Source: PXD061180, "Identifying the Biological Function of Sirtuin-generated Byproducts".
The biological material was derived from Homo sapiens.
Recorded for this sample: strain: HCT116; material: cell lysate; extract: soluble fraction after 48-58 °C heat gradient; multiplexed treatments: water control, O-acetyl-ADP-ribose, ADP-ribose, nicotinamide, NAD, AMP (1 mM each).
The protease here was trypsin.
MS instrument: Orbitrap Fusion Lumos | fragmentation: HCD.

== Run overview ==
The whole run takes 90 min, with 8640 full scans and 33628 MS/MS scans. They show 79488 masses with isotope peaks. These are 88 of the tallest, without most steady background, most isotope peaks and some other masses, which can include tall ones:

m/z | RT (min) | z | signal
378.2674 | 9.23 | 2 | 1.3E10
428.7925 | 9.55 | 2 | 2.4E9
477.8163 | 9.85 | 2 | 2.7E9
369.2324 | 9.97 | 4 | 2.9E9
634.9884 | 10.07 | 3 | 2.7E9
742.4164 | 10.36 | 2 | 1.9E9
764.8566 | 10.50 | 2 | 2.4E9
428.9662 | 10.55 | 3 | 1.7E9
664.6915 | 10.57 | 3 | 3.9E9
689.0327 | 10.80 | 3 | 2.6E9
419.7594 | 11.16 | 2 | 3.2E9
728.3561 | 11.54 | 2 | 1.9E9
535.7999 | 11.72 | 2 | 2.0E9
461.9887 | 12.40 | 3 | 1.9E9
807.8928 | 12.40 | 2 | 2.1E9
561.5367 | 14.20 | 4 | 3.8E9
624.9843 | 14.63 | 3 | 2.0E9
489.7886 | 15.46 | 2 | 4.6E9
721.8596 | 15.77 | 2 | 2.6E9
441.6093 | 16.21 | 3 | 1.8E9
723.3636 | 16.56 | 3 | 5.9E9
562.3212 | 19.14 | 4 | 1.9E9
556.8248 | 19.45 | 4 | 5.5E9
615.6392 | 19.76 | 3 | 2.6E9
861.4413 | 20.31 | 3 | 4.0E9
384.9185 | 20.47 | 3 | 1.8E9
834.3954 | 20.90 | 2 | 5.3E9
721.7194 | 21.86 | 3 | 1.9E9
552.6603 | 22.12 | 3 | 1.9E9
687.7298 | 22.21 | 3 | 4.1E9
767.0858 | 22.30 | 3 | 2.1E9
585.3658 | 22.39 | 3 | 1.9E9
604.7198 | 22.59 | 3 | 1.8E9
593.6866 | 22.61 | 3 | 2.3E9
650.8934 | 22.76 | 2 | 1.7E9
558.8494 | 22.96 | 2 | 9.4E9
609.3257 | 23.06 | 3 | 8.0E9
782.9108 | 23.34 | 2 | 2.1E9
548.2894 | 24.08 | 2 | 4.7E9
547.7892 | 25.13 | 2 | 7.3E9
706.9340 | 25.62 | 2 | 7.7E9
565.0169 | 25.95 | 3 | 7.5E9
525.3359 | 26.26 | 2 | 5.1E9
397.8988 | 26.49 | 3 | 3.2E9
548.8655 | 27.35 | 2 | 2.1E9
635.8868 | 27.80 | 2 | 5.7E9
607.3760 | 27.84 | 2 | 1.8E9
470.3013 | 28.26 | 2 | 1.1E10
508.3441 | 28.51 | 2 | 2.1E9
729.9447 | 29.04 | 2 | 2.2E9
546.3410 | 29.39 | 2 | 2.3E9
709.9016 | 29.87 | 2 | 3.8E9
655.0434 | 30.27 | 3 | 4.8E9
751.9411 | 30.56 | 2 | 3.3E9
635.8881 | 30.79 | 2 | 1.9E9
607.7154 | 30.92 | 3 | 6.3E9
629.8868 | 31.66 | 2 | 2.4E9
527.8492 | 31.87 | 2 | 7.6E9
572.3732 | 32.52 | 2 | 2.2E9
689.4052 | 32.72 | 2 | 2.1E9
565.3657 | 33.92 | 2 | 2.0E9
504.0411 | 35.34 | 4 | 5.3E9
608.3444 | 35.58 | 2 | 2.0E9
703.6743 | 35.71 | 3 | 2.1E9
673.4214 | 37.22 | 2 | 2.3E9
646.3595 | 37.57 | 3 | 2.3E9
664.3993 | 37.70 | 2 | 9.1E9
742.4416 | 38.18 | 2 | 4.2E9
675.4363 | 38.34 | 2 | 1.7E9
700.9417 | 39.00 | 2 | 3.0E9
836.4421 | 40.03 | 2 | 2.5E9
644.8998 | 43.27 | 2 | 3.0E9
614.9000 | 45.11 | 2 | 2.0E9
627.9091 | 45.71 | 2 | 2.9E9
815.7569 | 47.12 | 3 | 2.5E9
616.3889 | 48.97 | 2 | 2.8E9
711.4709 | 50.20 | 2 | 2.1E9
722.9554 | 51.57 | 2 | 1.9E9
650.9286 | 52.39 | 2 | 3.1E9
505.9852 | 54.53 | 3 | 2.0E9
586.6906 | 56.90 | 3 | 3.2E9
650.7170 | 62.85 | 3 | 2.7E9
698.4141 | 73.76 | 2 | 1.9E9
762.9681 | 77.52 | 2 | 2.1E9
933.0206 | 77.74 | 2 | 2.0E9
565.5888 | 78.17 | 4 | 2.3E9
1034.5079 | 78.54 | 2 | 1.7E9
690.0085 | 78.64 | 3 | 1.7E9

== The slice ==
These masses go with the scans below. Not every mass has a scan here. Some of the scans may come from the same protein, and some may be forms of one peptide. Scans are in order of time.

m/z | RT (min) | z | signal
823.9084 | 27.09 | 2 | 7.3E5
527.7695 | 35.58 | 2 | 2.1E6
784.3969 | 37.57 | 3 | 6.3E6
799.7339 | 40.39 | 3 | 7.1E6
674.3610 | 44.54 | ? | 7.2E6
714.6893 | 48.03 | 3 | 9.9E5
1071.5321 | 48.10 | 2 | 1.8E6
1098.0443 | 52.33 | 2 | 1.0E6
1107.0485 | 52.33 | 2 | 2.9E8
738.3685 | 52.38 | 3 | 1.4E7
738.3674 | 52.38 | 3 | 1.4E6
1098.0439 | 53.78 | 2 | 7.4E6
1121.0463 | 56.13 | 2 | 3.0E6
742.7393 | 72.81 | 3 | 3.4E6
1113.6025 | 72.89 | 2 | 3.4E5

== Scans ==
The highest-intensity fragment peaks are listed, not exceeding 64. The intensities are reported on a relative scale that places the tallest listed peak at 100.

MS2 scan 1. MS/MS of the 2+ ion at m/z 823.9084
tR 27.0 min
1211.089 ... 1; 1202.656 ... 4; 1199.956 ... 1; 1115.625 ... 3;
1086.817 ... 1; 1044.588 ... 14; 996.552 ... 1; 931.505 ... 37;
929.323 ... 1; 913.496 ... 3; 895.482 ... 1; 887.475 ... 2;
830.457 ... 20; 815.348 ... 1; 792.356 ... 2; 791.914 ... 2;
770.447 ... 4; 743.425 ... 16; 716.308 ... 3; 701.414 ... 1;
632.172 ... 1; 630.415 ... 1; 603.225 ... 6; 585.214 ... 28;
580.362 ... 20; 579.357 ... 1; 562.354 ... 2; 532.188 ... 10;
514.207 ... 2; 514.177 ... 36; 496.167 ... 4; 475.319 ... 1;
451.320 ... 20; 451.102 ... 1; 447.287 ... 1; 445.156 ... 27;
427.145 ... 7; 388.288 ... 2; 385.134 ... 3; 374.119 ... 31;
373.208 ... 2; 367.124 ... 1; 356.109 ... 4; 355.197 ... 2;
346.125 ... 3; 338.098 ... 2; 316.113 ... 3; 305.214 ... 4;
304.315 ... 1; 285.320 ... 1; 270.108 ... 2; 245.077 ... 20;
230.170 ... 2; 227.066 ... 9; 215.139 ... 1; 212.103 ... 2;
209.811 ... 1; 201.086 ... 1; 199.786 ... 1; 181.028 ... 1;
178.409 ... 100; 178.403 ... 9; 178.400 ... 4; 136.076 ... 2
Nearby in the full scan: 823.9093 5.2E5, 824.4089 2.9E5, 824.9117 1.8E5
Top candidate: [Acetyl]-SDEASAITSYEK[TMTpro] [0.99]
Protein: Protein FAM199X (FAM199X, Q6PEV8)
Labelled peaks:
1211.089 ... 1 <?>; 1202.656 ... 4 <y8+>; 1199.956 ... 1 <?>; 1115.625 ... 3 <y7+>;
1086.817 ... 1 <?>; 1044.588 ... 14 <y6+>; 996.552 ... 1 <?>; 931.505 ... 37 <y5+>;
929.323 ... 1 <?>; 913.496 ... 3 <y5-H2O+>; 895.482 ... 1 <?>; 887.475 ... 2 <?>;
830.457 ... 20 <y4+>; 815.348 ... 1 <?>; 792.356 ... 2 <?>; 791.914 ... 2 <?>;
770.447 ... 4 <?>; 743.425 ... 16 <y3+>; 716.308 ... 3 <b7+>; 701.414 ... 1 <?>;
632.172 ... 1 <?>; 630.415 ... 1 <?>; 603.225 ... 6 <b6+>; 585.214 ... 28 <b6-H2O+>;
580.362 ... 20 <y2+>; 579.357 ... 1 <?>; 562.354 ... 2 <y2-H2O+>; 532.188 ... 10 <b5+>;
514.207 ... 2 <?>; 514.177 ... 36 <b5-H2O+>; 496.167 ... 4 <?>; 475.319 ... 1 <?>;
451.320 ... 20 <y1+>; 451.102 ... 1 <?>; 447.287 ... 1 <?>; 445.156 ... 27 <b4+>;
427.145 ... 7 <b4-H2O+>; 388.288 ... 2 <?>; 385.134 ... 3 <?>; 374.119 ... 31 <b3+>;
373.208 ... 2 <SAIT internal>; 367.124 ... 1 <?>; 356.109 ... 4 <b3-H2O+>; 355.197 ... 2 <?>;
346.125 ... 3 <a3+>; 338.098 ... 2 <?>; 316.113 ... 3 <DEA internal>; 305.214 ... 4 <tag ion>;
304.315 ... 1 <?>; 285.320 ... 1 <?>; 270.108 ... 2 <?>; 245.077 ... 20 <b2+>;
230.170 ... 2 <?>; 227.066 ... 9 <b2-H2O+>; 215.139 ... 1 <IT internal>; 212.103 ... 2 <?>;
209.811 ... 1 <?>; 201.086 ... 1 <EA internal>; 199.786 ... 1 <?>; 181.028 ... 1 <?>;
178.409 ... 100 <?>; 178.403 ... 9 <?>; 178.400 ... 4 <?>; 136.076 ... 2 <imm(Y)>

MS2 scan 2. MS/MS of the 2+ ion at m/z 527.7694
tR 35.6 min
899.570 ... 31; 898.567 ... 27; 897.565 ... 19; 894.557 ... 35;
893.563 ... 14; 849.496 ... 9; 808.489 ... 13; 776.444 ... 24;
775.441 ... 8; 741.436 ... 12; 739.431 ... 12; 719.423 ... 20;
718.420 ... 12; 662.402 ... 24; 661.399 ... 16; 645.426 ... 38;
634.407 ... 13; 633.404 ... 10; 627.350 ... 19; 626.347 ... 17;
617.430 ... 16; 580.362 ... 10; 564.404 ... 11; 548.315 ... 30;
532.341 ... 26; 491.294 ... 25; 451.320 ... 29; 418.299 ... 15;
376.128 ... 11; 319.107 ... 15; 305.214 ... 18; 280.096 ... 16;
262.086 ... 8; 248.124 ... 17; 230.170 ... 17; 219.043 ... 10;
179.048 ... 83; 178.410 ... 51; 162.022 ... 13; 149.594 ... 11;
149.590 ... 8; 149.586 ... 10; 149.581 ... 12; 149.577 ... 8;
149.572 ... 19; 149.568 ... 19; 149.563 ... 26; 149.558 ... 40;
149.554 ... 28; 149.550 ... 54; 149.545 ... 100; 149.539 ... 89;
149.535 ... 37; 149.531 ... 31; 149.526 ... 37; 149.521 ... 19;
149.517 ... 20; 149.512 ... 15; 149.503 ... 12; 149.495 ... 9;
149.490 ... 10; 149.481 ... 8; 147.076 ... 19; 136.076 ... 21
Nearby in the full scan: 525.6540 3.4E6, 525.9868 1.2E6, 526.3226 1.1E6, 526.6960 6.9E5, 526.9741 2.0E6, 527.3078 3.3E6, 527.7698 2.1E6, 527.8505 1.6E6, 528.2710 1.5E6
Top candidate: [TMTpro]-WGLGGTC[Carbamidomethyl] [0.99]
Protein: Thioredoxin reductase 1, cytoplasmic (TXNRD1, Q16881) (or a close relative)
Labelled peaks:
899.570 ... 31 <?>; 898.567 ... 27 <?>; 897.565 ... 19 <?>; 894.557 ... 35 <?>;
893.563 ... 14 <?>; 849.496 ... 9 <?>; 808.489 ... 13 <?>; 776.444 ... 24 <?>;
775.441 ... 8 <b5+>; 741.436 ... 12 <?>; 739.431 ... 12 <?>; 719.423 ... 20 <?>;
718.420 ... 12 <b4+>; 662.402 ... 24 <?>; 661.399 ... 16 <b3+>; 645.426 ... 38 <?>;
634.407 ... 13 <?>; 633.404 ... 10 <a3+>; 627.350 ... 19 <?>; 626.347 ... 17 <?>;
617.430 ... 16 <?>; 580.362 ... 10 <?>; 564.404 ... 11 <?>; 548.315 ... 30 <b2+>;
532.341 ... 26 <?>; 491.294 ... 25 <b1+>; 451.320 ... 29 <?>; 418.299 ... 15 <?>;
376.128 ... 11 <y4-H2O+>; 319.107 ... 15 <y3-H2O+>; 305.214 ... 18 <tag ion>; 280.096 ... 16 <y2+>;
262.086 ... 8 <y2-H2O+>; 248.124 ... 17 <?>; 230.170 ... 17 <?>; 219.043 ... 10 <?>;
179.048 ... 83 <y1+>; 178.410 ... 51 <?>; 162.022 ... 13 <?>; 149.594 ... 11 <?>;
149.590 ... 8 <?>; 149.586 ... 10 <?>; 149.581 ... 12 <?>; 149.577 ... 8 <?>;
149.572 ... 19 <?>; 149.568 ... 19 <?>; 149.563 ... 26 <?>; 149.558 ... 40 <?>;
149.554 ... 28 <?>; 149.550 ... 54 <?>; 149.545 ... 100 <?>; 149.539 ... 89 <?>;
149.535 ... 37 <?>; 149.531 ... 31 <?>; 149.526 ... 37 <?>; 149.521 ... 19 <?>;
149.517 ... 20 <?>; 149.512 ... 15 <?>; 149.503 ... 12 <?>; 149.495 ... 9 <?>;
149.490 ... 10 <?>; 149.481 ... 8 <?>; 147.076 ... 19 <?>; 136.076 ... 21 <?>

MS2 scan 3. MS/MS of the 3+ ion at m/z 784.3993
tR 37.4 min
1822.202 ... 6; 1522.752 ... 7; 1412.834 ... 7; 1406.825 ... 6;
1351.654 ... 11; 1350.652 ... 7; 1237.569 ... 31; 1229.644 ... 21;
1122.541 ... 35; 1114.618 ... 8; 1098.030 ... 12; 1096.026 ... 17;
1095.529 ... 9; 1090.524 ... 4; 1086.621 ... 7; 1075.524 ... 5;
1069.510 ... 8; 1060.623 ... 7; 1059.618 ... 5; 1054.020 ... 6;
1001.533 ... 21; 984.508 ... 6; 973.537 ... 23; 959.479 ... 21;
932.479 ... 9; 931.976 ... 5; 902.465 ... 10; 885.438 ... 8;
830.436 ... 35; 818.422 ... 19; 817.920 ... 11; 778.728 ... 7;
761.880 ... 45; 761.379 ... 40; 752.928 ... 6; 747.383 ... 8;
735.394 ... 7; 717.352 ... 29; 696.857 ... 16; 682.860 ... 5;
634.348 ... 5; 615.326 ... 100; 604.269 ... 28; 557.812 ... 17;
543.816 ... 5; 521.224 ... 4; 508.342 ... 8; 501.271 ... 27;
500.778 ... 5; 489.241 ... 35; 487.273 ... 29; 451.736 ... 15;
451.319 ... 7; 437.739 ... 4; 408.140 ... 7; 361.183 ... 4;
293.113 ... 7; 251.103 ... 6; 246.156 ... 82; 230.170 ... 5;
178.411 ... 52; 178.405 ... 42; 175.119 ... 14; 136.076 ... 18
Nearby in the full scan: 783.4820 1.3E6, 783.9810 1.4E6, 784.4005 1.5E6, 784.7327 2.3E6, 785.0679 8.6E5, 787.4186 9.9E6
Top candidate: [TMTpro]-RAED[Dehydrated]GSVIDYELIDQDAR [0.40]; else [TMTpro]-RAEDGS[Dehydrated]VIDYELIDQDAR [0.25]; else [TMTpro]-RAE[Dehydrated]DGSVIDYELIDQDAR [0.20]
The peaks do not settle the modification site.
Protein: Annexin A2 (ANXA2, P07355)
Labelled peaks, assuming the first:
1822.202 ... 6 <?>; 1522.752 ... 7 <?>; 1412.834 ... 7 <?>; 1406.825 ... 6 <?>;
1351.654 ... 11 <y11+ 13C>; 1350.652 ... 7 <y11+>; 1237.569 ... 31 <y10+>; 1229.644 ... 21 <b9+>;
1122.541 ... 35 <y9+>; 1114.618 ... 8 <b8+>; 1098.030 ... 12 <?>; 1096.026 ... 17 <?>;
1095.529 ... 9 <?>; 1090.524 ... 4 <?>; 1086.621 ... 7 <a8+>; 1075.524 ... 5 <?>;
1069.510 ... 8 <?>; 1060.623 ... 7 <?>; 1059.618 ... 5 <?>; 1054.020 ... 6 <?>;
1001.533 ... 21 <b7+>; 984.508 ... 6 <b7-NH3+>; 973.537 ... 23 <a7+>; 959.479 ... 21 <y8+>;
932.479 ... 9 <b14++ 13C>; 931.976 ... 5 <b14++>; 902.465 ... 10 <b6+>; 885.438 ... 8 <b6-NH3+>;
830.436 ... 35 <y7+>; 818.422 ... 19 <b12++ 13C>; 817.920 ... 11 <b12++>; 778.728 ... 7 <parent-NH3+++>;
761.880 ... 45 <b11++ 13C>; 761.379 ... 40 <b11++>; 752.928 ... 6 <?>; 747.383 ... 8 <?>;
735.394 ... 7 <?>; 717.352 ... 29 <y6+>; 696.857 ... 16 <b10++>; 682.860 ... 5 <?>;
634.348 ... 5 <?>; 615.326 ... 100 <b9++>; 604.269 ... 28 <y5+>; 557.812 ... 17 <b8++>;
543.816 ... 5 <?>; 521.224 ... 4 <IDYE internal>; 508.342 ... 8 <?>; 501.271 ... 27 <b7++>;
500.778 ... 5 <?>; 489.241 ... 35 <y4+>; 487.273 ... 29 <?>; 451.736 ... 15 <b6++>;
451.319 ... 7 <?>; 437.739 ... 4 <?>; 408.140 ... 7 <DYE internal>; 361.183 ... 4 <y3+>;
293.113 ... 7 <YE internal>; 251.103 ... 6 <?>; 246.156 ... 82 <y2+>; 230.170 ... 5 <?>;
178.411 ... 52 <?>; 178.405 ... 42 <?>; 175.119 ... 14 <y1+>; 136.076 ... 18 <imm(Y)>

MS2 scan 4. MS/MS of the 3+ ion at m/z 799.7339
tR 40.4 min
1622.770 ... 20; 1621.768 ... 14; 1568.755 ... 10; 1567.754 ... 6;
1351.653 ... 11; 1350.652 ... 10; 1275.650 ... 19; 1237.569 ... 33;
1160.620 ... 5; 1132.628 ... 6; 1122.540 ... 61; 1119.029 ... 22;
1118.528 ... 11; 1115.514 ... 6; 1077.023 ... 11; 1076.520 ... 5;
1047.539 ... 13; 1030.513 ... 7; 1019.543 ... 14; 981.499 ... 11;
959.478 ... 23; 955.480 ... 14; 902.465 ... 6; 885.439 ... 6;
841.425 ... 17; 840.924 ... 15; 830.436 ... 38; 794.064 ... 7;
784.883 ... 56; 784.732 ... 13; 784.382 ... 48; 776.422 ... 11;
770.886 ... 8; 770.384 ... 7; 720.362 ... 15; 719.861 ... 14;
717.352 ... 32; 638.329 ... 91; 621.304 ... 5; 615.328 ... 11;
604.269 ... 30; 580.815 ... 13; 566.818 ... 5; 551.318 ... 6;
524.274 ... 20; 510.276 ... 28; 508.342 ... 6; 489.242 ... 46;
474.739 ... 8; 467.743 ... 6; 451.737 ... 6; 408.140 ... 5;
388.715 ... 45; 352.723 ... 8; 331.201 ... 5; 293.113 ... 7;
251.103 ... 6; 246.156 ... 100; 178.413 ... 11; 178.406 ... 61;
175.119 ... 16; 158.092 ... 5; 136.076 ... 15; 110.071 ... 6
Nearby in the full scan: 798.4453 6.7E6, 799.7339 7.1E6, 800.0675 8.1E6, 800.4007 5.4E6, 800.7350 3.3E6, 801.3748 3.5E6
Top candidate: [TMTpro]-RAEDGS[Formyl]VIDYELIDQDAR [0.85]; else none of these [0.15]
Protein: Annexin A2 (ANXA2, P07355)
Labelled peaks:
1622.770 ... 20 <y14+ 13C>; 1621.768 ... 14 <y14+>; 1568.755 ... 10 <b11+ 13C>; 1567.754 ... 6 <b11+>;
1351.653 ... 11 <y11+ 13C>; 1350.652 ... 10 <y11+>; 1275.650 ... 19 <b9+>; 1237.569 ... 33 <y10+>;
1160.620 ... 5 <b8+>; 1132.628 ... 6 <a8+>; 1122.540 ... 61 <y9+>; 1119.029 ... 22 <?>;
1118.528 ... 11 <?>; 1115.514 ... 6 <?>; 1077.023 ... 11 <b16++ 13C>; 1076.520 ... 5 <b16++>;
1047.539 ... 13 <b7+>; 1030.513 ... 7 <b7-NH3+>; 1019.543 ... 14 <a7+>; 981.499 ... 11 <?>;
959.478 ... 23 <y8+>; 955.480 ... 14 <?>; 902.465 ... 6 <?>; 885.439 ... 6 <?>;
841.425 ... 17 <b12++ 13C>; 840.924 ... 15 <b12++>; 830.436 ... 38 <y7+>; 794.064 ... 7 <parent-NH3+++>;
784.883 ... 56 <b11++ 13C>; 784.732 ... 13 <?>; 784.382 ... 48 <b11++>; 776.422 ... 11 <b4+>;
770.886 ... 8 <?>; 770.384 ... 7 <?>; 720.362 ... 15 <b10++ 13C>; 719.861 ... 14 <b10++>;
717.352 ... 32 <y6+>; 638.329 ... 91 <b9++>; 621.304 ... 5 <?>; 615.328 ... 11 <?>;
604.269 ... 30 <y5+>; 580.815 ... 13 <b8++>; 566.818 ... 5 <?>; 551.318 ... 6 <?>;
524.274 ... 20 <b7++>; 510.276 ... 28 <?>; 508.342 ... 6 <?>; 489.242 ... 46 <y4+>;
474.739 ... 8 <b6++>; 467.743 ... 6 <?>; 451.737 ... 6 <?>; 408.140 ... 5 <DYE internal>;
388.715 ... 45 <b4++>; 352.723 ... 8 <?>; 331.201 ... 5 <b3++>; 293.113 ... 7 <YE internal>;
251.103 ... 6 <?>; 246.156 ... 100 <y2+>; 178.413 ... 11 <?>; 178.406 ... 61 <?>;
175.119 ... 16 <y1+>; 158.092 ... 5 <y1-NH3+>; 136.076 ... 15 <imm(Y)>; 110.071 ... 6 <?>

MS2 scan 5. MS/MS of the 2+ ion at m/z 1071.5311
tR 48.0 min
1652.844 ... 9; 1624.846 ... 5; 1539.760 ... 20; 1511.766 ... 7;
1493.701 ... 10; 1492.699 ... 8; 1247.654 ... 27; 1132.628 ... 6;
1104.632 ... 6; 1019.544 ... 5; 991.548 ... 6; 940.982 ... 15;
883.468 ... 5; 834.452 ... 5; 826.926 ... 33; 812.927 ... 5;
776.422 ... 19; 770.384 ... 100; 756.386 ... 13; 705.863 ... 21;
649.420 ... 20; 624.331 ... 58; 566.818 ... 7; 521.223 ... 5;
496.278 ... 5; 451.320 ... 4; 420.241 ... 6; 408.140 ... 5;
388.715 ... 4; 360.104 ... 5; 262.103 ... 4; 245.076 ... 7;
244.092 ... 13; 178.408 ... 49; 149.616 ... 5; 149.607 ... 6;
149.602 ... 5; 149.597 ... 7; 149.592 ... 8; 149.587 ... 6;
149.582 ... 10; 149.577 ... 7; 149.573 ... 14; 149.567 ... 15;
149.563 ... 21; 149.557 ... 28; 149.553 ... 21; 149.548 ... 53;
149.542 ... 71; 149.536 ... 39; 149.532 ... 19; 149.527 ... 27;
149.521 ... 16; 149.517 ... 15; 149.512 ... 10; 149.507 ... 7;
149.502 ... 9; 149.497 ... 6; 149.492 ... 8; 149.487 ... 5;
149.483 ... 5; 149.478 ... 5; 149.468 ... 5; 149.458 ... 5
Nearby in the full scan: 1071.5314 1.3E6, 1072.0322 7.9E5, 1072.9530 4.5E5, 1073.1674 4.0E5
Top candidate: [TMTpro]-RAEDGSVIDYELIDQD [0.99]
Protein: Annexin A2 (ANXA2, P07355) (or a close relative)
Labelled peaks:
1652.844 ... 9 <b12+>; 1624.846 ... 5 <a12+>; 1539.760 ... 20 <b11+>; 1511.766 ... 7 <a11+>;
1493.701 ... 10 <?>; 1492.699 ... 8 <?>; 1247.654 ... 27 <b9+>; 1132.628 ... 6 <b8+>;
1104.632 ... 6 <a8+>; 1019.544 ... 5 <b7+>; 991.548 ... 6 <a7+>; 940.982 ... 15 <b14++>;
883.468 ... 5 <b13++>; 834.452 ... 5 <?>; 826.926 ... 33 <b12++>; 812.927 ... 5 <?>;
776.422 ... 19 <b4+>; 770.384 ... 100 <b11++>; 756.386 ... 13 <?>; 705.863 ... 21 <b10++>;
649.420 ... 20 <?>; 624.331 ... 58 <b9++>; 566.818 ... 7 <b8++>; 521.223 ... 5 <IDYE internal>;
496.278 ... 5 <?>; 451.320 ... 4 <?>; 420.241 ... 6 <?>; 408.140 ... 5 <DYE internal>;
388.715 ... 4 <?>; 360.104 ... 5 <y3-NH3+>; 262.103 ... 4 <y2+>; 245.076 ... 7 <y2-NH3+>;
244.092 ... 13 <y2-H2O+>; 178.408 ... 49 <?>; 149.616 ... 5 <?>; 149.607 ... 6 <?>;
149.602 ... 5 <?>; 149.597 ... 7 <?>; 149.592 ... 8 <?>; 149.587 ... 6 <?>;
149.582 ... 10 <?>; 149.577 ... 7 <?>; 149.573 ... 14 <?>; 149.567 ... 15 <?>;
149.563 ... 21 <?>; 149.557 ... 28 <?>; 149.553 ... 21 <?>; 149.548 ... 53 <?>;
149.542 ... 71 <?>; 149.536 ... 39 <?>; 149.532 ... 19 <?>; 149.527 ... 27 <?>;
149.521 ... 16 <?>; 149.517 ... 15 <?>; 149.512 ... 10 <?>; 149.507 ... 7 <?>;
149.502 ... 9 <?>; 149.497 ... 6 <?>; 149.492 ... 8 <?>; 149.487 ... 5 <?>;
149.483 ... 5 <?>; 149.478 ... 5 <?>; 149.468 ... 5 <?>; 149.458 ... 5 <?>

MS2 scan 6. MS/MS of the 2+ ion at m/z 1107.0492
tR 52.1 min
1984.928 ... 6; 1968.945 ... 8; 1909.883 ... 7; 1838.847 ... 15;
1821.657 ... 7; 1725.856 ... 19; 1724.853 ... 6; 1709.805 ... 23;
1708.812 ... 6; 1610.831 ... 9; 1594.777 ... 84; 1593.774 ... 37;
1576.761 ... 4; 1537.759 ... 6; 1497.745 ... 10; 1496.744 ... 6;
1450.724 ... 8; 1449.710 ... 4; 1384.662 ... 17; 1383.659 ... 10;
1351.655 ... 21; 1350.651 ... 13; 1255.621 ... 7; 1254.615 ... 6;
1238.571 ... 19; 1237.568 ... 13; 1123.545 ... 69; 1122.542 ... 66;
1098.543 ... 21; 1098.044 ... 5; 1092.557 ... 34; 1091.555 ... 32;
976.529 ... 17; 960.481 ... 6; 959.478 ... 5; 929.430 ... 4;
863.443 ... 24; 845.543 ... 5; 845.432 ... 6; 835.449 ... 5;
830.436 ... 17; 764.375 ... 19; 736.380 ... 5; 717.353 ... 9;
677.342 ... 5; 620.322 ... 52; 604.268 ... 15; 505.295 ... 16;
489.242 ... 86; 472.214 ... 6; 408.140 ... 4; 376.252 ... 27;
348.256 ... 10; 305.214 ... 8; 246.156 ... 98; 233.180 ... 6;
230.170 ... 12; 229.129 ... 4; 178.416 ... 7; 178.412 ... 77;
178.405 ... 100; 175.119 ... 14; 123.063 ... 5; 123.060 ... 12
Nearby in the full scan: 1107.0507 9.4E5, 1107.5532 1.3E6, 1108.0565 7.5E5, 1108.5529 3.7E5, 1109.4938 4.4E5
Against scan 4, the neutral mass is about 184.10 Da lighter. The peaks in common include scan 4's y4+, y5+, y6+, y7+, y8+, y9+, y10+ and y11+. Shifted by that mass: scan 4's b7+ to 863.44 (b6+ here), b8+ to 976.53 (b7+ here), b9+ to 1091.56 (b8+ here), b11+ to 1383.66 (b10+ here).
Top candidate: [TMTpro]-AEDGSVIDYELIDQDAR [0.99]
Protein: Annexin A2 (ANXA2, P07355)
Labelled peaks:
1984.928 ... 6 <?>; 1968.945 ... 8 <?>; 1909.883 ... 7 <?>; 1838.847 ... 15 <?>;
1821.657 ... 7 <?>; 1725.856 ... 19 <?>; 1724.853 ... 6 <b13+>; 1709.805 ... 23 <?>;
1708.812 ... 6 <y15+>; 1610.831 ... 9 <?>; 1594.777 ... 84 <?>; 1593.774 ... 37 <y14+>;
1576.761 ... 4 <y14-NH3+>; 1537.759 ... 6 <?>; 1497.745 ... 10 <b11+ 13C>; 1496.744 ... 6 <b11+>;
1450.724 ... 8 <?>; 1449.710 ... 4 <y12+>; 1384.662 ... 17 <?>; 1383.659 ... 10 <b10+>;
1351.655 ... 21 <?>; 1350.651 ... 13 <y11+>; 1255.621 ... 7 <b9+ 13C>; 1254.615 ... 6 <b9+>;
1238.571 ... 19 <y10+ 13C>; 1237.568 ... 13 <y10+>; 1123.545 ... 69 <y9+ 13C>; 1122.542 ... 66 <y9+>;
1098.543 ... 21 <parent-NH3++>; 1098.044 ... 5 <parent-H2O++>; 1092.557 ... 34 <b8+ 13C>; 1091.555 ... 32 <b8+>;
976.529 ... 17 <b7+>; 960.481 ... 6 <y8+ 13C>; 959.478 ... 5 <y8+>; 929.430 ... 4 <?>;
863.443 ... 24 <b6+>; 845.543 ... 5 <?>; 845.432 ... 6 <b6-H2O+>; 835.449 ... 5 <a6+>;
830.436 ... 17 <y7+>; 764.375 ... 19 <b5+>; 736.380 ... 5 <a5+>; 717.353 ... 9 <y6+>;
677.342 ... 5 <b4+>; 620.322 ... 52 <b3+>; 604.268 ... 15 <y5+>; 505.295 ... 16 <b2+>;
489.242 ... 86 <y4+>; 472.214 ... 6 <y4-NH3+>; 408.140 ... 4 <DYE internal>; 376.252 ... 27 <b1+>;
348.256 ... 10 <a1+>; 305.214 ... 8 <tag ion>; 246.156 ... 98 <y2+>; 233.180 ... 6 <?>;
230.170 ... 12 <?>; 229.129 ... 4 <y2-NH3+>; 178.416 ... 7 <?>; 178.412 ... 77 <?>;
178.405 ... 100 <?>; 175.119 ... 14 <y1+>; 123.063 ... 5 <?>; 123.060 ... 12 <?>

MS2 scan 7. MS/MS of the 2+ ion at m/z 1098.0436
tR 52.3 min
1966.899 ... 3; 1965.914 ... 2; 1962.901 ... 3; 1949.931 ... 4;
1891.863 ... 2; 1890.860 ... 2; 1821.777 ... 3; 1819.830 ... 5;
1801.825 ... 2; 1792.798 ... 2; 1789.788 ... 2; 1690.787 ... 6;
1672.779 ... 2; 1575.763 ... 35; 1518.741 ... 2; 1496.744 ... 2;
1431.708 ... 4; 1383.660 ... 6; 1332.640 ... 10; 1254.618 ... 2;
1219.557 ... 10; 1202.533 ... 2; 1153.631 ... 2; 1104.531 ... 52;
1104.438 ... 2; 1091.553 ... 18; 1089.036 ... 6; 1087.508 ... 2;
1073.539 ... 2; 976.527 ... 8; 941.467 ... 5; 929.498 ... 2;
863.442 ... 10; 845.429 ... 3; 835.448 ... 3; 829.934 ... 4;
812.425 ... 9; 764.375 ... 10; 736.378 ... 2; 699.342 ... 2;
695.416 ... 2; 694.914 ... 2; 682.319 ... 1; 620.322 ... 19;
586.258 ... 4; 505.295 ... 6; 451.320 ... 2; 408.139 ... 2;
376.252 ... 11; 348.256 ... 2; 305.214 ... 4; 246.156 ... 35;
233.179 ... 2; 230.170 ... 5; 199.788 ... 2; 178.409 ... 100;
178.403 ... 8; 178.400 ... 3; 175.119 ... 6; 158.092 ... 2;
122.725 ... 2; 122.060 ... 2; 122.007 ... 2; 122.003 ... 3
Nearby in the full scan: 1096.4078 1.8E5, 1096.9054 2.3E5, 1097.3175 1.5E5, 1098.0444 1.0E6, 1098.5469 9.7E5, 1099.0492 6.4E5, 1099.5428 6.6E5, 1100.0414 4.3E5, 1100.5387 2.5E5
Top candidate: [TMTpro]-AEDGSVIDYELID[Dehydrated]QDAR [0.45]; else [TMTpro]-AEDGSVIDYELIDQD[Dehydrated]AR [0.45]
The peaks do not settle the modification site.
Protein: Annexin A2 (ANXA2, P07355)
Labelled peaks, assuming the first:
1966.899 ... 3 <?>; 1965.914 ... 2 <?>; 1962.901 ... 3 <?>; 1949.931 ... 4 <b15+>;
1891.863 ... 2 <?>; 1890.860 ... 2 <?>; 1821.777 ... 3 <?>; 1819.830 ... 5 <y16+>;
1801.825 ... 2 <y16-H2O+>; 1792.798 ... 2 <?>; 1789.788 ... 2 <?>; 1690.787 ... 6 <y15+>;
1672.779 ... 2 <y15-H2O+>; 1575.763 ... 35 <y14+>; 1518.741 ... 2 <y13+>; 1496.744 ... 2 <b11+>;
1431.708 ... 4 <y12+>; 1383.660 ... 6 <b10+>; 1332.640 ... 10 <y11+>; 1254.618 ... 2 <b9+>;
1219.557 ... 10 <y10+>; 1202.533 ... 2 <y10-NH3+>; 1153.631 ... 2 <?>; 1104.531 ... 52 <y9+>;
1104.438 ... 2 <?>; 1091.553 ... 18 <b8+>; 1089.036 ... 6 <parent-H2O++>; 1087.508 ... 2 <y9-NH3+>;
1073.539 ... 2 <b8-H2O+>; 976.527 ... 8 <b7+>; 941.467 ... 5 <y8+>; 929.498 ... 2 <?>;
863.442 ... 10 <b6+>; 845.429 ... 3 <b6-H2O+>; 835.448 ... 3 <a6+>; 829.934 ... 4 <?>;
812.425 ... 9 <y7+>; 764.375 ... 10 <b5+>; 736.378 ... 2 <a5+>; 699.342 ... 2 <y6+>;
695.416 ... 2 <?>; 694.914 ... 2 <?>; 682.319 ... 1 <y6-NH3+>; 620.322 ... 19 <b3+>;
586.258 ... 4 <y5+>; 505.295 ... 6 <b2+>; 451.320 ... 2 <?>; 408.139 ... 2 <DYE internal>;
376.252 ... 11 <b1+>; 348.256 ... 2 <a1+>; 305.214 ... 4 <tag ion>; 246.156 ... 35 <y2+>;
233.179 ... 2 <?>; 230.170 ... 5 <?>; 199.788 ... 2 <?>; 178.409 ... 100 <?>;
178.403 ... 8 <?>; 178.400 ... 3 <?>; 175.119 ... 6 <y1+>; 158.092 ... 2 <y1-NH3+>;
122.725 ... 2 <?>; 122.060 ... 2 <?>; 122.007 ... 2 <?>; 122.003 ... 3 <?>

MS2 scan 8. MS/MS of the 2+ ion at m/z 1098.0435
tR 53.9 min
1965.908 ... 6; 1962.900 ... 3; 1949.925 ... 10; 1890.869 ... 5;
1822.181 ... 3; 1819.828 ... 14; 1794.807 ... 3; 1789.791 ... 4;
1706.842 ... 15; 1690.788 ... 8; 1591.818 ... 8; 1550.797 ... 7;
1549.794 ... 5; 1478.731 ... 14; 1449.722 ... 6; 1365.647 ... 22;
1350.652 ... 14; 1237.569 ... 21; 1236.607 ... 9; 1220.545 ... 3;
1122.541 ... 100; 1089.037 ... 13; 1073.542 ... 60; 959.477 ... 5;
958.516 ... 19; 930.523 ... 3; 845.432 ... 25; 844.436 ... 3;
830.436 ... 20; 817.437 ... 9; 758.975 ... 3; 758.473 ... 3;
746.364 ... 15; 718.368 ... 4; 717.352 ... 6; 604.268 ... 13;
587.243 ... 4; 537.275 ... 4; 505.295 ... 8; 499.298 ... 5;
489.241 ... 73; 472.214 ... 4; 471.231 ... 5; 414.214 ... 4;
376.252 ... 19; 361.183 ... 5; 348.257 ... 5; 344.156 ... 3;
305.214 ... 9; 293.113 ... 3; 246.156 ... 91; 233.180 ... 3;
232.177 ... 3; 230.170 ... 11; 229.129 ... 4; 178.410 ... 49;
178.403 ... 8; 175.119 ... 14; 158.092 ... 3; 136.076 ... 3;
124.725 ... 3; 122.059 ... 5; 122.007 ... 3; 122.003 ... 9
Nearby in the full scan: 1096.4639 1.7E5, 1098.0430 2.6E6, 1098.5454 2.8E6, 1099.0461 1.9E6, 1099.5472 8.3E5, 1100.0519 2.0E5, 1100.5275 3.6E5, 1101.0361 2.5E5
Compared with scan 6, this peptide measures about 18.01 Da lighter. The peaks in common include scan 6's y5+, y6+, y7+, y8+, y9+, y10+, y11+ and y12+. Moved by the same mass: scan 6's b5+ to 746.36, b6+ to 845.43, b7+ to 958.52, b8+ to 1073.54, b9+ to 1236.61.
Top candidate: [TMTpro]-AED[Dehydrated]GSVIDYELIDQDAR [0.55]; else [TMTpro]-AEDGS[Dehydrated]VIDYELIDQDAR [0.30]
The peaks do not settle the modification site.
Protein: Annexin A2 (ANXA2, P07355)
Labelled peaks, assuming the first:
1965.908 ... 6 <?>; 1962.900 ... 3 <?>; 1949.925 ... 10 <b15+>; 1890.869 ... 5 <?>;
1822.181 ... 3 <?>; 1819.828 ... 14 <y16+>; 1794.807 ... 3 <?>; 1789.791 ... 4 <?>;
1706.842 ... 15 <b13+>; 1690.788 ... 8 <y15+>; 1591.818 ... 8 <b12+>; 1550.797 ... 7 <?>;
1549.794 ... 5 <?>; 1478.731 ... 14 <b11+>; 1449.722 ... 6 <y12+>; 1365.647 ... 22 <b10+>;
1350.652 ... 14 <y11+>; 1237.569 ... 21 <y10+>; 1236.607 ... 9 <b9+>; 1220.545 ... 3 <y10-NH3+>;
1122.541 ... 100 <y9+>; 1089.037 ... 13 <parent-H2O++>; 1073.542 ... 60 <b8+>; 959.477 ... 5 <y8+>;
958.516 ... 19 <b7+>; 930.523 ... 3 <a7+>; 845.432 ... 25 <b6+>; 844.436 ... 3 <?>;
830.436 ... 20 <y7+>; 817.437 ... 9 <a6+>; 758.975 ... 3 <?>; 758.473 ... 3 <?>;
746.364 ... 15 <b5+>; 718.368 ... 4 <a5+>; 717.352 ... 6 <y6+>; 604.268 ... 13 <y5+>;
587.243 ... 4 <y5-NH3+>; 537.275 ... 4 <?>; 505.295 ... 8 <b2+>; 499.298 ... 5 <?>;
489.241 ... 73 <y4+>; 472.214 ... 4 <y4-NH3+>; 471.231 ... 5 <y4-H2O+>; 414.214 ... 4 <?>;
376.252 ... 19 <b1+>; 361.183 ... 5 <y3+>; 348.257 ... 5 <a1+>; 344.156 ... 3 <y3-NH3+>;
305.214 ... 9 <tag ion>; 293.113 ... 3 <YE internal>; 246.156 ... 91 <y2+>; 233.180 ... 3 <?>;
232.177 ... 3 <?>; 230.170 ... 11 <?>; 229.129 ... 4 <y2-NH3+>; 178.410 ... 49 <?>;
178.403 ... 8 <?>; 175.119 ... 14 <y1+>; 158.092 ... 3 <y1-NH3+>; 136.076 ... 3 <imm(Y)>;
124.725 ... 3 <?>; 122.059 ... 5 <?>; 122.007 ... 3 <?>; 122.003 ... 9 <?>

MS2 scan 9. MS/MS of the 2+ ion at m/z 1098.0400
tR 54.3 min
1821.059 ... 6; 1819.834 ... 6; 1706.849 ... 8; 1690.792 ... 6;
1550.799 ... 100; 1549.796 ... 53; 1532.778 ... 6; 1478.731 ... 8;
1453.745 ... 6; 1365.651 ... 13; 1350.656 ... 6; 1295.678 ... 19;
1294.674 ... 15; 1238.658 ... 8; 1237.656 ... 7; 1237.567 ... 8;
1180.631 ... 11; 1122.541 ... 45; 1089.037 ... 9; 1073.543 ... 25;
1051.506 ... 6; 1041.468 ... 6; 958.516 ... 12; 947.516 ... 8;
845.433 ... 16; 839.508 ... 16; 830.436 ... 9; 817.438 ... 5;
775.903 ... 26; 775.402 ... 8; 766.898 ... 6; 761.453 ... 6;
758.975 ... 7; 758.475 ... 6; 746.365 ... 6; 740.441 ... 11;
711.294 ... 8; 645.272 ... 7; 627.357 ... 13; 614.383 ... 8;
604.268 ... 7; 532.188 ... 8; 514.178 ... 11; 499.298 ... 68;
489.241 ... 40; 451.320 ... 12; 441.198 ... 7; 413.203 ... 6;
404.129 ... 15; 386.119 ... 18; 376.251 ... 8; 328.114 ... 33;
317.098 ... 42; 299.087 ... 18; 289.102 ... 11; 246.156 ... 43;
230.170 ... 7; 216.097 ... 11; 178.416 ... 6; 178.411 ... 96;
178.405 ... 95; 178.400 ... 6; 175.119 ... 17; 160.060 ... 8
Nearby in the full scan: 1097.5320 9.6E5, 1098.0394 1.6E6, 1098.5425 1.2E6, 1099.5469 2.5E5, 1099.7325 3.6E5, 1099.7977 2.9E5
Against scan 6, the neutral mass is about 18.02 Da lighter. The peaks in common include that scan's y1+, y2+, y4+, y5+, y7+, y9+, y10+ and y11+. Shifted by that mass: that scan's b5+ to 746.37, b6+ to 845.43, b7+ to 958.52, b8+ to 1073.54, b10+ to 1365.65.
Top candidate: [TMTpro]-AED[Dehydrated]GSVIDYELIDQDAR [0.50]; else [TMTpro]-AEDGS[Dehydrated]VIDYELIDQDAR [0.30]; else [TMTpro]-AE[Dehydrated]DGSVIDYELIDQDAR [0.05]
The peaks do not settle the modification site.
Protein: Annexin A2 (ANXA2, P07355)
Labelled peaks, assuming the first:
1821.059 ... 6 <?>; 1819.834 ... 6 <y16+>; 1706.849 ... 8 <b13+>; 1690.792 ... 6 <y15+>;
1550.799 ... 100 <?>; 1549.796 ... 53 <?>; 1532.778 ... 6 <?>; 1478.731 ... 8 <b11+>;
1453.745 ... 6 <?>; 1365.651 ... 13 <b10+>; 1350.656 ... 6 <y11+>; 1295.678 ... 19 <?>;
1294.674 ... 15 <?>; 1238.658 ... 8 <?>; 1237.656 ... 7 <?>; 1237.567 ... 8 <y10+>;
1180.631 ... 11 <?>; 1122.541 ... 45 <y9+>; 1089.037 ... 9 <parent-H2O++>; 1073.543 ... 25 <b8+>;
1051.506 ... 6 <?>; 1041.468 ... 6 <?>; 958.516 ... 12 <b7+>; 947.516 ... 8 <?>;
845.433 ... 16 <b6+>; 839.508 ... 16 <?>; 830.436 ... 9 <y7+>; 817.438 ... 5 <a6+>;
775.903 ... 26 <?>; 775.402 ... 8 <?>; 766.898 ... 6 <?>; 761.453 ... 6 <?>;
758.975 ... 7 <?>; 758.475 ... 6 <?>; 746.365 ... 6 <b5+>; 740.441 ... 11 <?>;
711.294 ... 8 <?>; 645.272 ... 7 <?>; 627.357 ... 13 <?>; 614.383 ... 8 <?>;
604.268 ... 7 <y5+>; 532.188 ... 8 <?>; 514.178 ... 11 <?>; 499.298 ... 68 <?>;
489.241 ... 40 <y4+>; 451.320 ... 12 <?>; 441.198 ... 7 <?>; 413.203 ... 6 <?>;
404.129 ... 15 <?>; 386.119 ... 18 <?>; 376.251 ... 8 <b1+>; 328.114 ... 33 <?>;
317.098 ... 42 <?>; 299.087 ... 18 <?>; 289.102 ... 11 <?>; 246.156 ... 43 <y2+>;
230.170 ... 7 <?>; 216.097 ... 11 <?>; 178.416 ... 6 <?>; 178.411 ... 96 <?>;
178.405 ... 95 <?>; 178.400 ... 6 <?>; 175.119 ... 17 <y1+>; 160.060 ... 8 <?>

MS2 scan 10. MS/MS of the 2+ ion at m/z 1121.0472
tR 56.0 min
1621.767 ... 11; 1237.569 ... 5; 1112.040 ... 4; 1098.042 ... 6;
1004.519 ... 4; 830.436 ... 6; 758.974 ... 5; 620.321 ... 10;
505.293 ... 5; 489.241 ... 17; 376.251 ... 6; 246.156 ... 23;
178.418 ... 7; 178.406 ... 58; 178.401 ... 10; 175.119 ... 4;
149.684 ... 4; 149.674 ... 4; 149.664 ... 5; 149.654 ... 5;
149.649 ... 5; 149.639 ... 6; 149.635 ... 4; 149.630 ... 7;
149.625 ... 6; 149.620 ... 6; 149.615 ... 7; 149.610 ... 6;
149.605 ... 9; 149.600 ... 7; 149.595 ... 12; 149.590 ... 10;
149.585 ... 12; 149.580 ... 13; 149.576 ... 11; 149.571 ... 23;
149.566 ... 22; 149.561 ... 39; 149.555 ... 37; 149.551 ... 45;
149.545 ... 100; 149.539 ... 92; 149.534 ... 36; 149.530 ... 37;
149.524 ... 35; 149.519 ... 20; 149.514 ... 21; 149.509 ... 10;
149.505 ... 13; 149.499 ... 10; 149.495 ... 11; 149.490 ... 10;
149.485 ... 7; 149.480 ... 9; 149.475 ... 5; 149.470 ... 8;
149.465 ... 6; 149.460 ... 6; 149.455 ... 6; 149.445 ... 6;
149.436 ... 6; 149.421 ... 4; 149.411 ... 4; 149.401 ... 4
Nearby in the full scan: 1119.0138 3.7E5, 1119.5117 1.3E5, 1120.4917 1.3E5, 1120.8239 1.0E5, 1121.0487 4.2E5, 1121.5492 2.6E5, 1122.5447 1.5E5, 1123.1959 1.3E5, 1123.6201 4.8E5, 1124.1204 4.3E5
Top candidate: [TMTpro]-AEDGS[Formyl]VIDYELIDQDAR [0.35]; else none of these [0.65]
Protein: Annexin A2 (ANXA2, P07355), if the peptide is right
Labelled peaks:
1621.767 ... 11 <y14+>; 1237.569 ... 5 <y10+>; 1112.040 ... 4 <parent-H2O++>; 1098.042 ... 6 <?>;
1004.519 ... 4 <b7+>; 830.436 ... 6 <y7+>; 758.974 ... 5 <?>; 620.321 ... 10 <b3+>;
505.293 ... 5 <b2+>; 489.241 ... 17 <y4+>; 376.251 ... 6 <b1+>; 246.156 ... 23 <y2+>;
178.418 ... 7 <?>; 178.406 ... 58 <?>; 178.401 ... 10 <?>; 175.119 ... 4 <y1+>;
149.684 ... 4 <?>; 149.674 ... 4 <?>; 149.664 ... 5 <?>; 149.654 ... 5 <?>;
149.649 ... 5 <?>; 149.639 ... 6 <?>; 149.635 ... 4 <?>; 149.630 ... 7 <?>;
149.625 ... 6 <?>; 149.620 ... 6 <?>; 149.615 ... 7 <?>; 149.610 ... 6 <?>;
149.605 ... 9 <?>; 149.600 ... 7 <?>; 149.595 ... 12 <?>; 149.590 ... 10 <?>;
149.585 ... 12 <?>; 149.580 ... 13 <?>; 149.576 ... 11 <?>; 149.571 ... 23 <?>;
149.566 ... 22 <?>; 149.561 ... 39 <?>; 149.555 ... 37 <?>; 149.551 ... 45 <?>;
149.545 ... 100 <?>; 149.539 ... 92 <?>; 149.534 ... 36 <?>; 149.530 ... 37 <?>;
149.524 ... 35 <?>; 149.519 ... 20 <?>; 149.514 ... 21 <?>; 149.509 ... 10 <?>;
149.505 ... 13 <?>; 149.499 ... 10 <?>; 149.495 ... 11 <?>; 149.490 ... 10 <?>;
149.485 ... 7 <?>; 149.480 ... 9 <?>; 149.475 ... 5 <?>; 149.470 ... 8 <?>;
149.465 ... 6 <?>; 149.460 ... 6 <?>; 149.455 ... 6 <?>; 149.445 ... 6 <?>;
149.436 ... 6 <?>; 149.421 ... 4 <?>; 149.411 ... 4 <?>; 149.401 ... 4 <?>

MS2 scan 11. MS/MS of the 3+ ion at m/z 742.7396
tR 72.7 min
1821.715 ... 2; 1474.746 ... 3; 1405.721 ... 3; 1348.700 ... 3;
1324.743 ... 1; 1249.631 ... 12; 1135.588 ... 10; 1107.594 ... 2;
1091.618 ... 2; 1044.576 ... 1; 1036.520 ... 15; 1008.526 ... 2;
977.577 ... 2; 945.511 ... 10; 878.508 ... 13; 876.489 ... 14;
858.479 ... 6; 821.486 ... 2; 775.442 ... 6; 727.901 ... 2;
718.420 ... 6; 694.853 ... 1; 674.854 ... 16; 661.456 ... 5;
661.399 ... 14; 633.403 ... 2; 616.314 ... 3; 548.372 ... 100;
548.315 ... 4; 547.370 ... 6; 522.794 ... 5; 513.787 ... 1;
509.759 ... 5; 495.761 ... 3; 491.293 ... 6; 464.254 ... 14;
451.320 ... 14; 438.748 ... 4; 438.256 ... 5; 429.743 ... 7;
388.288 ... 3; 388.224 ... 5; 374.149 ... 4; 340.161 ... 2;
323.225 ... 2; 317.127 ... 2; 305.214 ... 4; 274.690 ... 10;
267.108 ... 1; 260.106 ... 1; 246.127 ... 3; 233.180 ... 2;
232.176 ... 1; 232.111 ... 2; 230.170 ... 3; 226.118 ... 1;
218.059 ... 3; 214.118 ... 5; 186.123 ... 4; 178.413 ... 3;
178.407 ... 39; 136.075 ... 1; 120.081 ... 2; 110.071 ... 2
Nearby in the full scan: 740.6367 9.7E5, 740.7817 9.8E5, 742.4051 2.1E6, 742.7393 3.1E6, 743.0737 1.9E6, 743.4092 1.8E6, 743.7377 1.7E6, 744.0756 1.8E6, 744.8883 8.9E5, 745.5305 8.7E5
Compared with scan 2, this peptide measures about 1171.67 Da heavier. Recurring here: that scan's b1+, b2+, b3+, b4+ and b5+.
Top candidate: [TMTpro]-WGLGGTC[Carbamidomethyl]VNVGC[Carbamidomethyl]IPK[TMTpro] [0.99]
Protein: Thioredoxin reductase 1, cytoplasmic (TXNRD1, Q16881) (or a close relative)
Labelled peaks:
1821.715 ... 2 <?>; 1474.746 ... 3 <?>; 1405.721 ... 3 <b11+>; 1348.700 ... 3 <b10+>;
1324.743 ... 1 <?>; 1249.631 ... 12 <b9+>; 1135.588 ... 10 <b8+>; 1107.594 ... 2 <a8+>;
1091.618 ... 2 <y7+>; 1044.576 ... 1 <?>; 1036.520 ... 15 <b7+>; 1008.526 ... 2 <a7+>;
977.577 ... 2 <y6+>; 945.511 ... 10 <?>; 878.508 ... 13 <y5+>; 876.489 ... 14 <b6+>;
858.479 ... 6 <b6-H2O+>; 821.486 ... 2 <y4+>; 775.442 ... 6 <b5+>; 727.901 ... 2 <?>;
718.420 ... 6 <b4+>; 694.853 ... 1 <?>; 674.854 ... 16 <?>; 661.456 ... 5 <y3+>;
661.399 ... 14 <b3+>; 633.403 ... 2 <a3+>; 616.314 ... 3 <?>; 548.372 ... 100 <y2+>;
548.315 ... 4 <b2+>; 547.370 ... 6 <?>; 522.794 ... 5 <?>; 513.787 ... 1 <?>;
509.759 ... 5 <?>; 495.761 ... 3 <?>; 491.293 ... 6 <b1+>; 464.254 ... 14 <?>;
451.320 ... 14 <y1+>; 438.748 ... 4 <?>; 438.256 ... 5 <?>; 429.743 ... 7 <?>;
388.288 ... 3 <?>; 388.224 ... 5 <?>; 374.149 ... 4 <C[Carbamidomethyl]VN internal>; 340.161 ... 2 <?>;
323.225 ... 2 <?>; 317.127 ... 2 <VGC[Carbamidomethyl] internal>; 305.214 ... 4 <tag ion>; 274.690 ... 10 <y2++>;
267.108 ... 1 <?>; 260.106 ... 1 <C[Carbamidomethyl]V internal>; 246.127 ... 3 <?>; 233.180 ... 2 <?>;
232.176 ... 1 <?>; 232.111 ... 2 <C[Carbamidomethyl]V-CO internal>; 230.170 ... 3 <?>; 226.118 ... 1 <?>;
218.059 ... 3 <GC[Carbamidomethyl] internal>; 214.118 ... 5 <VN internal>; 186.123 ... 4 <VN-CO internal>; 178.413 ... 3 <?>;
178.407 ... 39 <?>; 136.075 ... 1 <?>; 120.081 ... 2 <?>; 110.071 ... 2 <?>

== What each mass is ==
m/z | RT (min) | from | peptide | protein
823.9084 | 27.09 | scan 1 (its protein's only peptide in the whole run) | [Acetyl]-SDEASAITSYEK[TMTpro] | FAM199X (rests on one peptide)
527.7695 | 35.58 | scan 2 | [TMTpro]-WGLGGTC[Carbamidomethyl] | TXNRD1 (or a close relative)
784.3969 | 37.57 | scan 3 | [TMTpro]-RAED[Dehydrated]GSVIDYELIDQDAR (site uncertain) | ANXA2
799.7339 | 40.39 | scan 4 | [TMTpro]-RAEDGS[Formyl]VIDYELIDQDAR | ANXA2
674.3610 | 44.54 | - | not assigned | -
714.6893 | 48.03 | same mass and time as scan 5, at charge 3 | [TMTpro]-RAEDGSVIDYELIDQD | ANXA2 (or a close relative)
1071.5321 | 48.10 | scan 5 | [TMTpro]-RAEDGSVIDYELIDQD | ANXA2 (or a close relative)
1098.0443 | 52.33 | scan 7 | [TMTpro]-AEDGSVIDYELID[Dehydrated]QDAR (site uncertain) | ANXA2
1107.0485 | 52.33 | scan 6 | [TMTpro]-AEDGSVIDYELIDQDAR | ANXA2
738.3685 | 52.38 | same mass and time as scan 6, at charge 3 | [TMTpro]-AEDGSVIDYELIDQDAR | ANXA2
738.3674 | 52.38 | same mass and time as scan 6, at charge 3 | [TMTpro]-AEDGSVIDYELIDQDAR | ANXA2
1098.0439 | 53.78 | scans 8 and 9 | [TMTpro]-AED[Dehydrated]GSVIDYELIDQDAR (site uncertain) | ANXA2
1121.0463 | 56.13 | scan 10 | [TMTpro]-AEDGS[Formyl]VIDYELIDQDAR (only a guess) | ANXA2, if the peptide is right
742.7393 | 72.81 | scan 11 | [TMTpro]-WGLGGTC[Carbamidomethyl]VNVGC[Carbamidomethyl]IPK[TMTpro] | TXNRD1 (or a close relative)
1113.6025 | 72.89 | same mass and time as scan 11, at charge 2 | [TMTpro]-WGLGGTC[Carbamidomethyl]VNVGC[Carbamidomethyl]IPK[TMTpro] | TXNRD1 (or a close relative)

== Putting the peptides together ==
- Scans 2 and 11: 2 peptides of Thioredoxin reductase 1, cytoplasmic (TXNRD1, Q16881). These scans cover residues 203-217 of its 649 residues. Each could also come from a close relative.
- Scans 3, 4, 5, 6, 7, 8 and 9: 3 peptides of Annexin A2 (ANXA2, P07355). These scans cover residues 179-196 of its 339 residues. 1 of the peptides could also come from a close relative. Scan 10 may belong here too.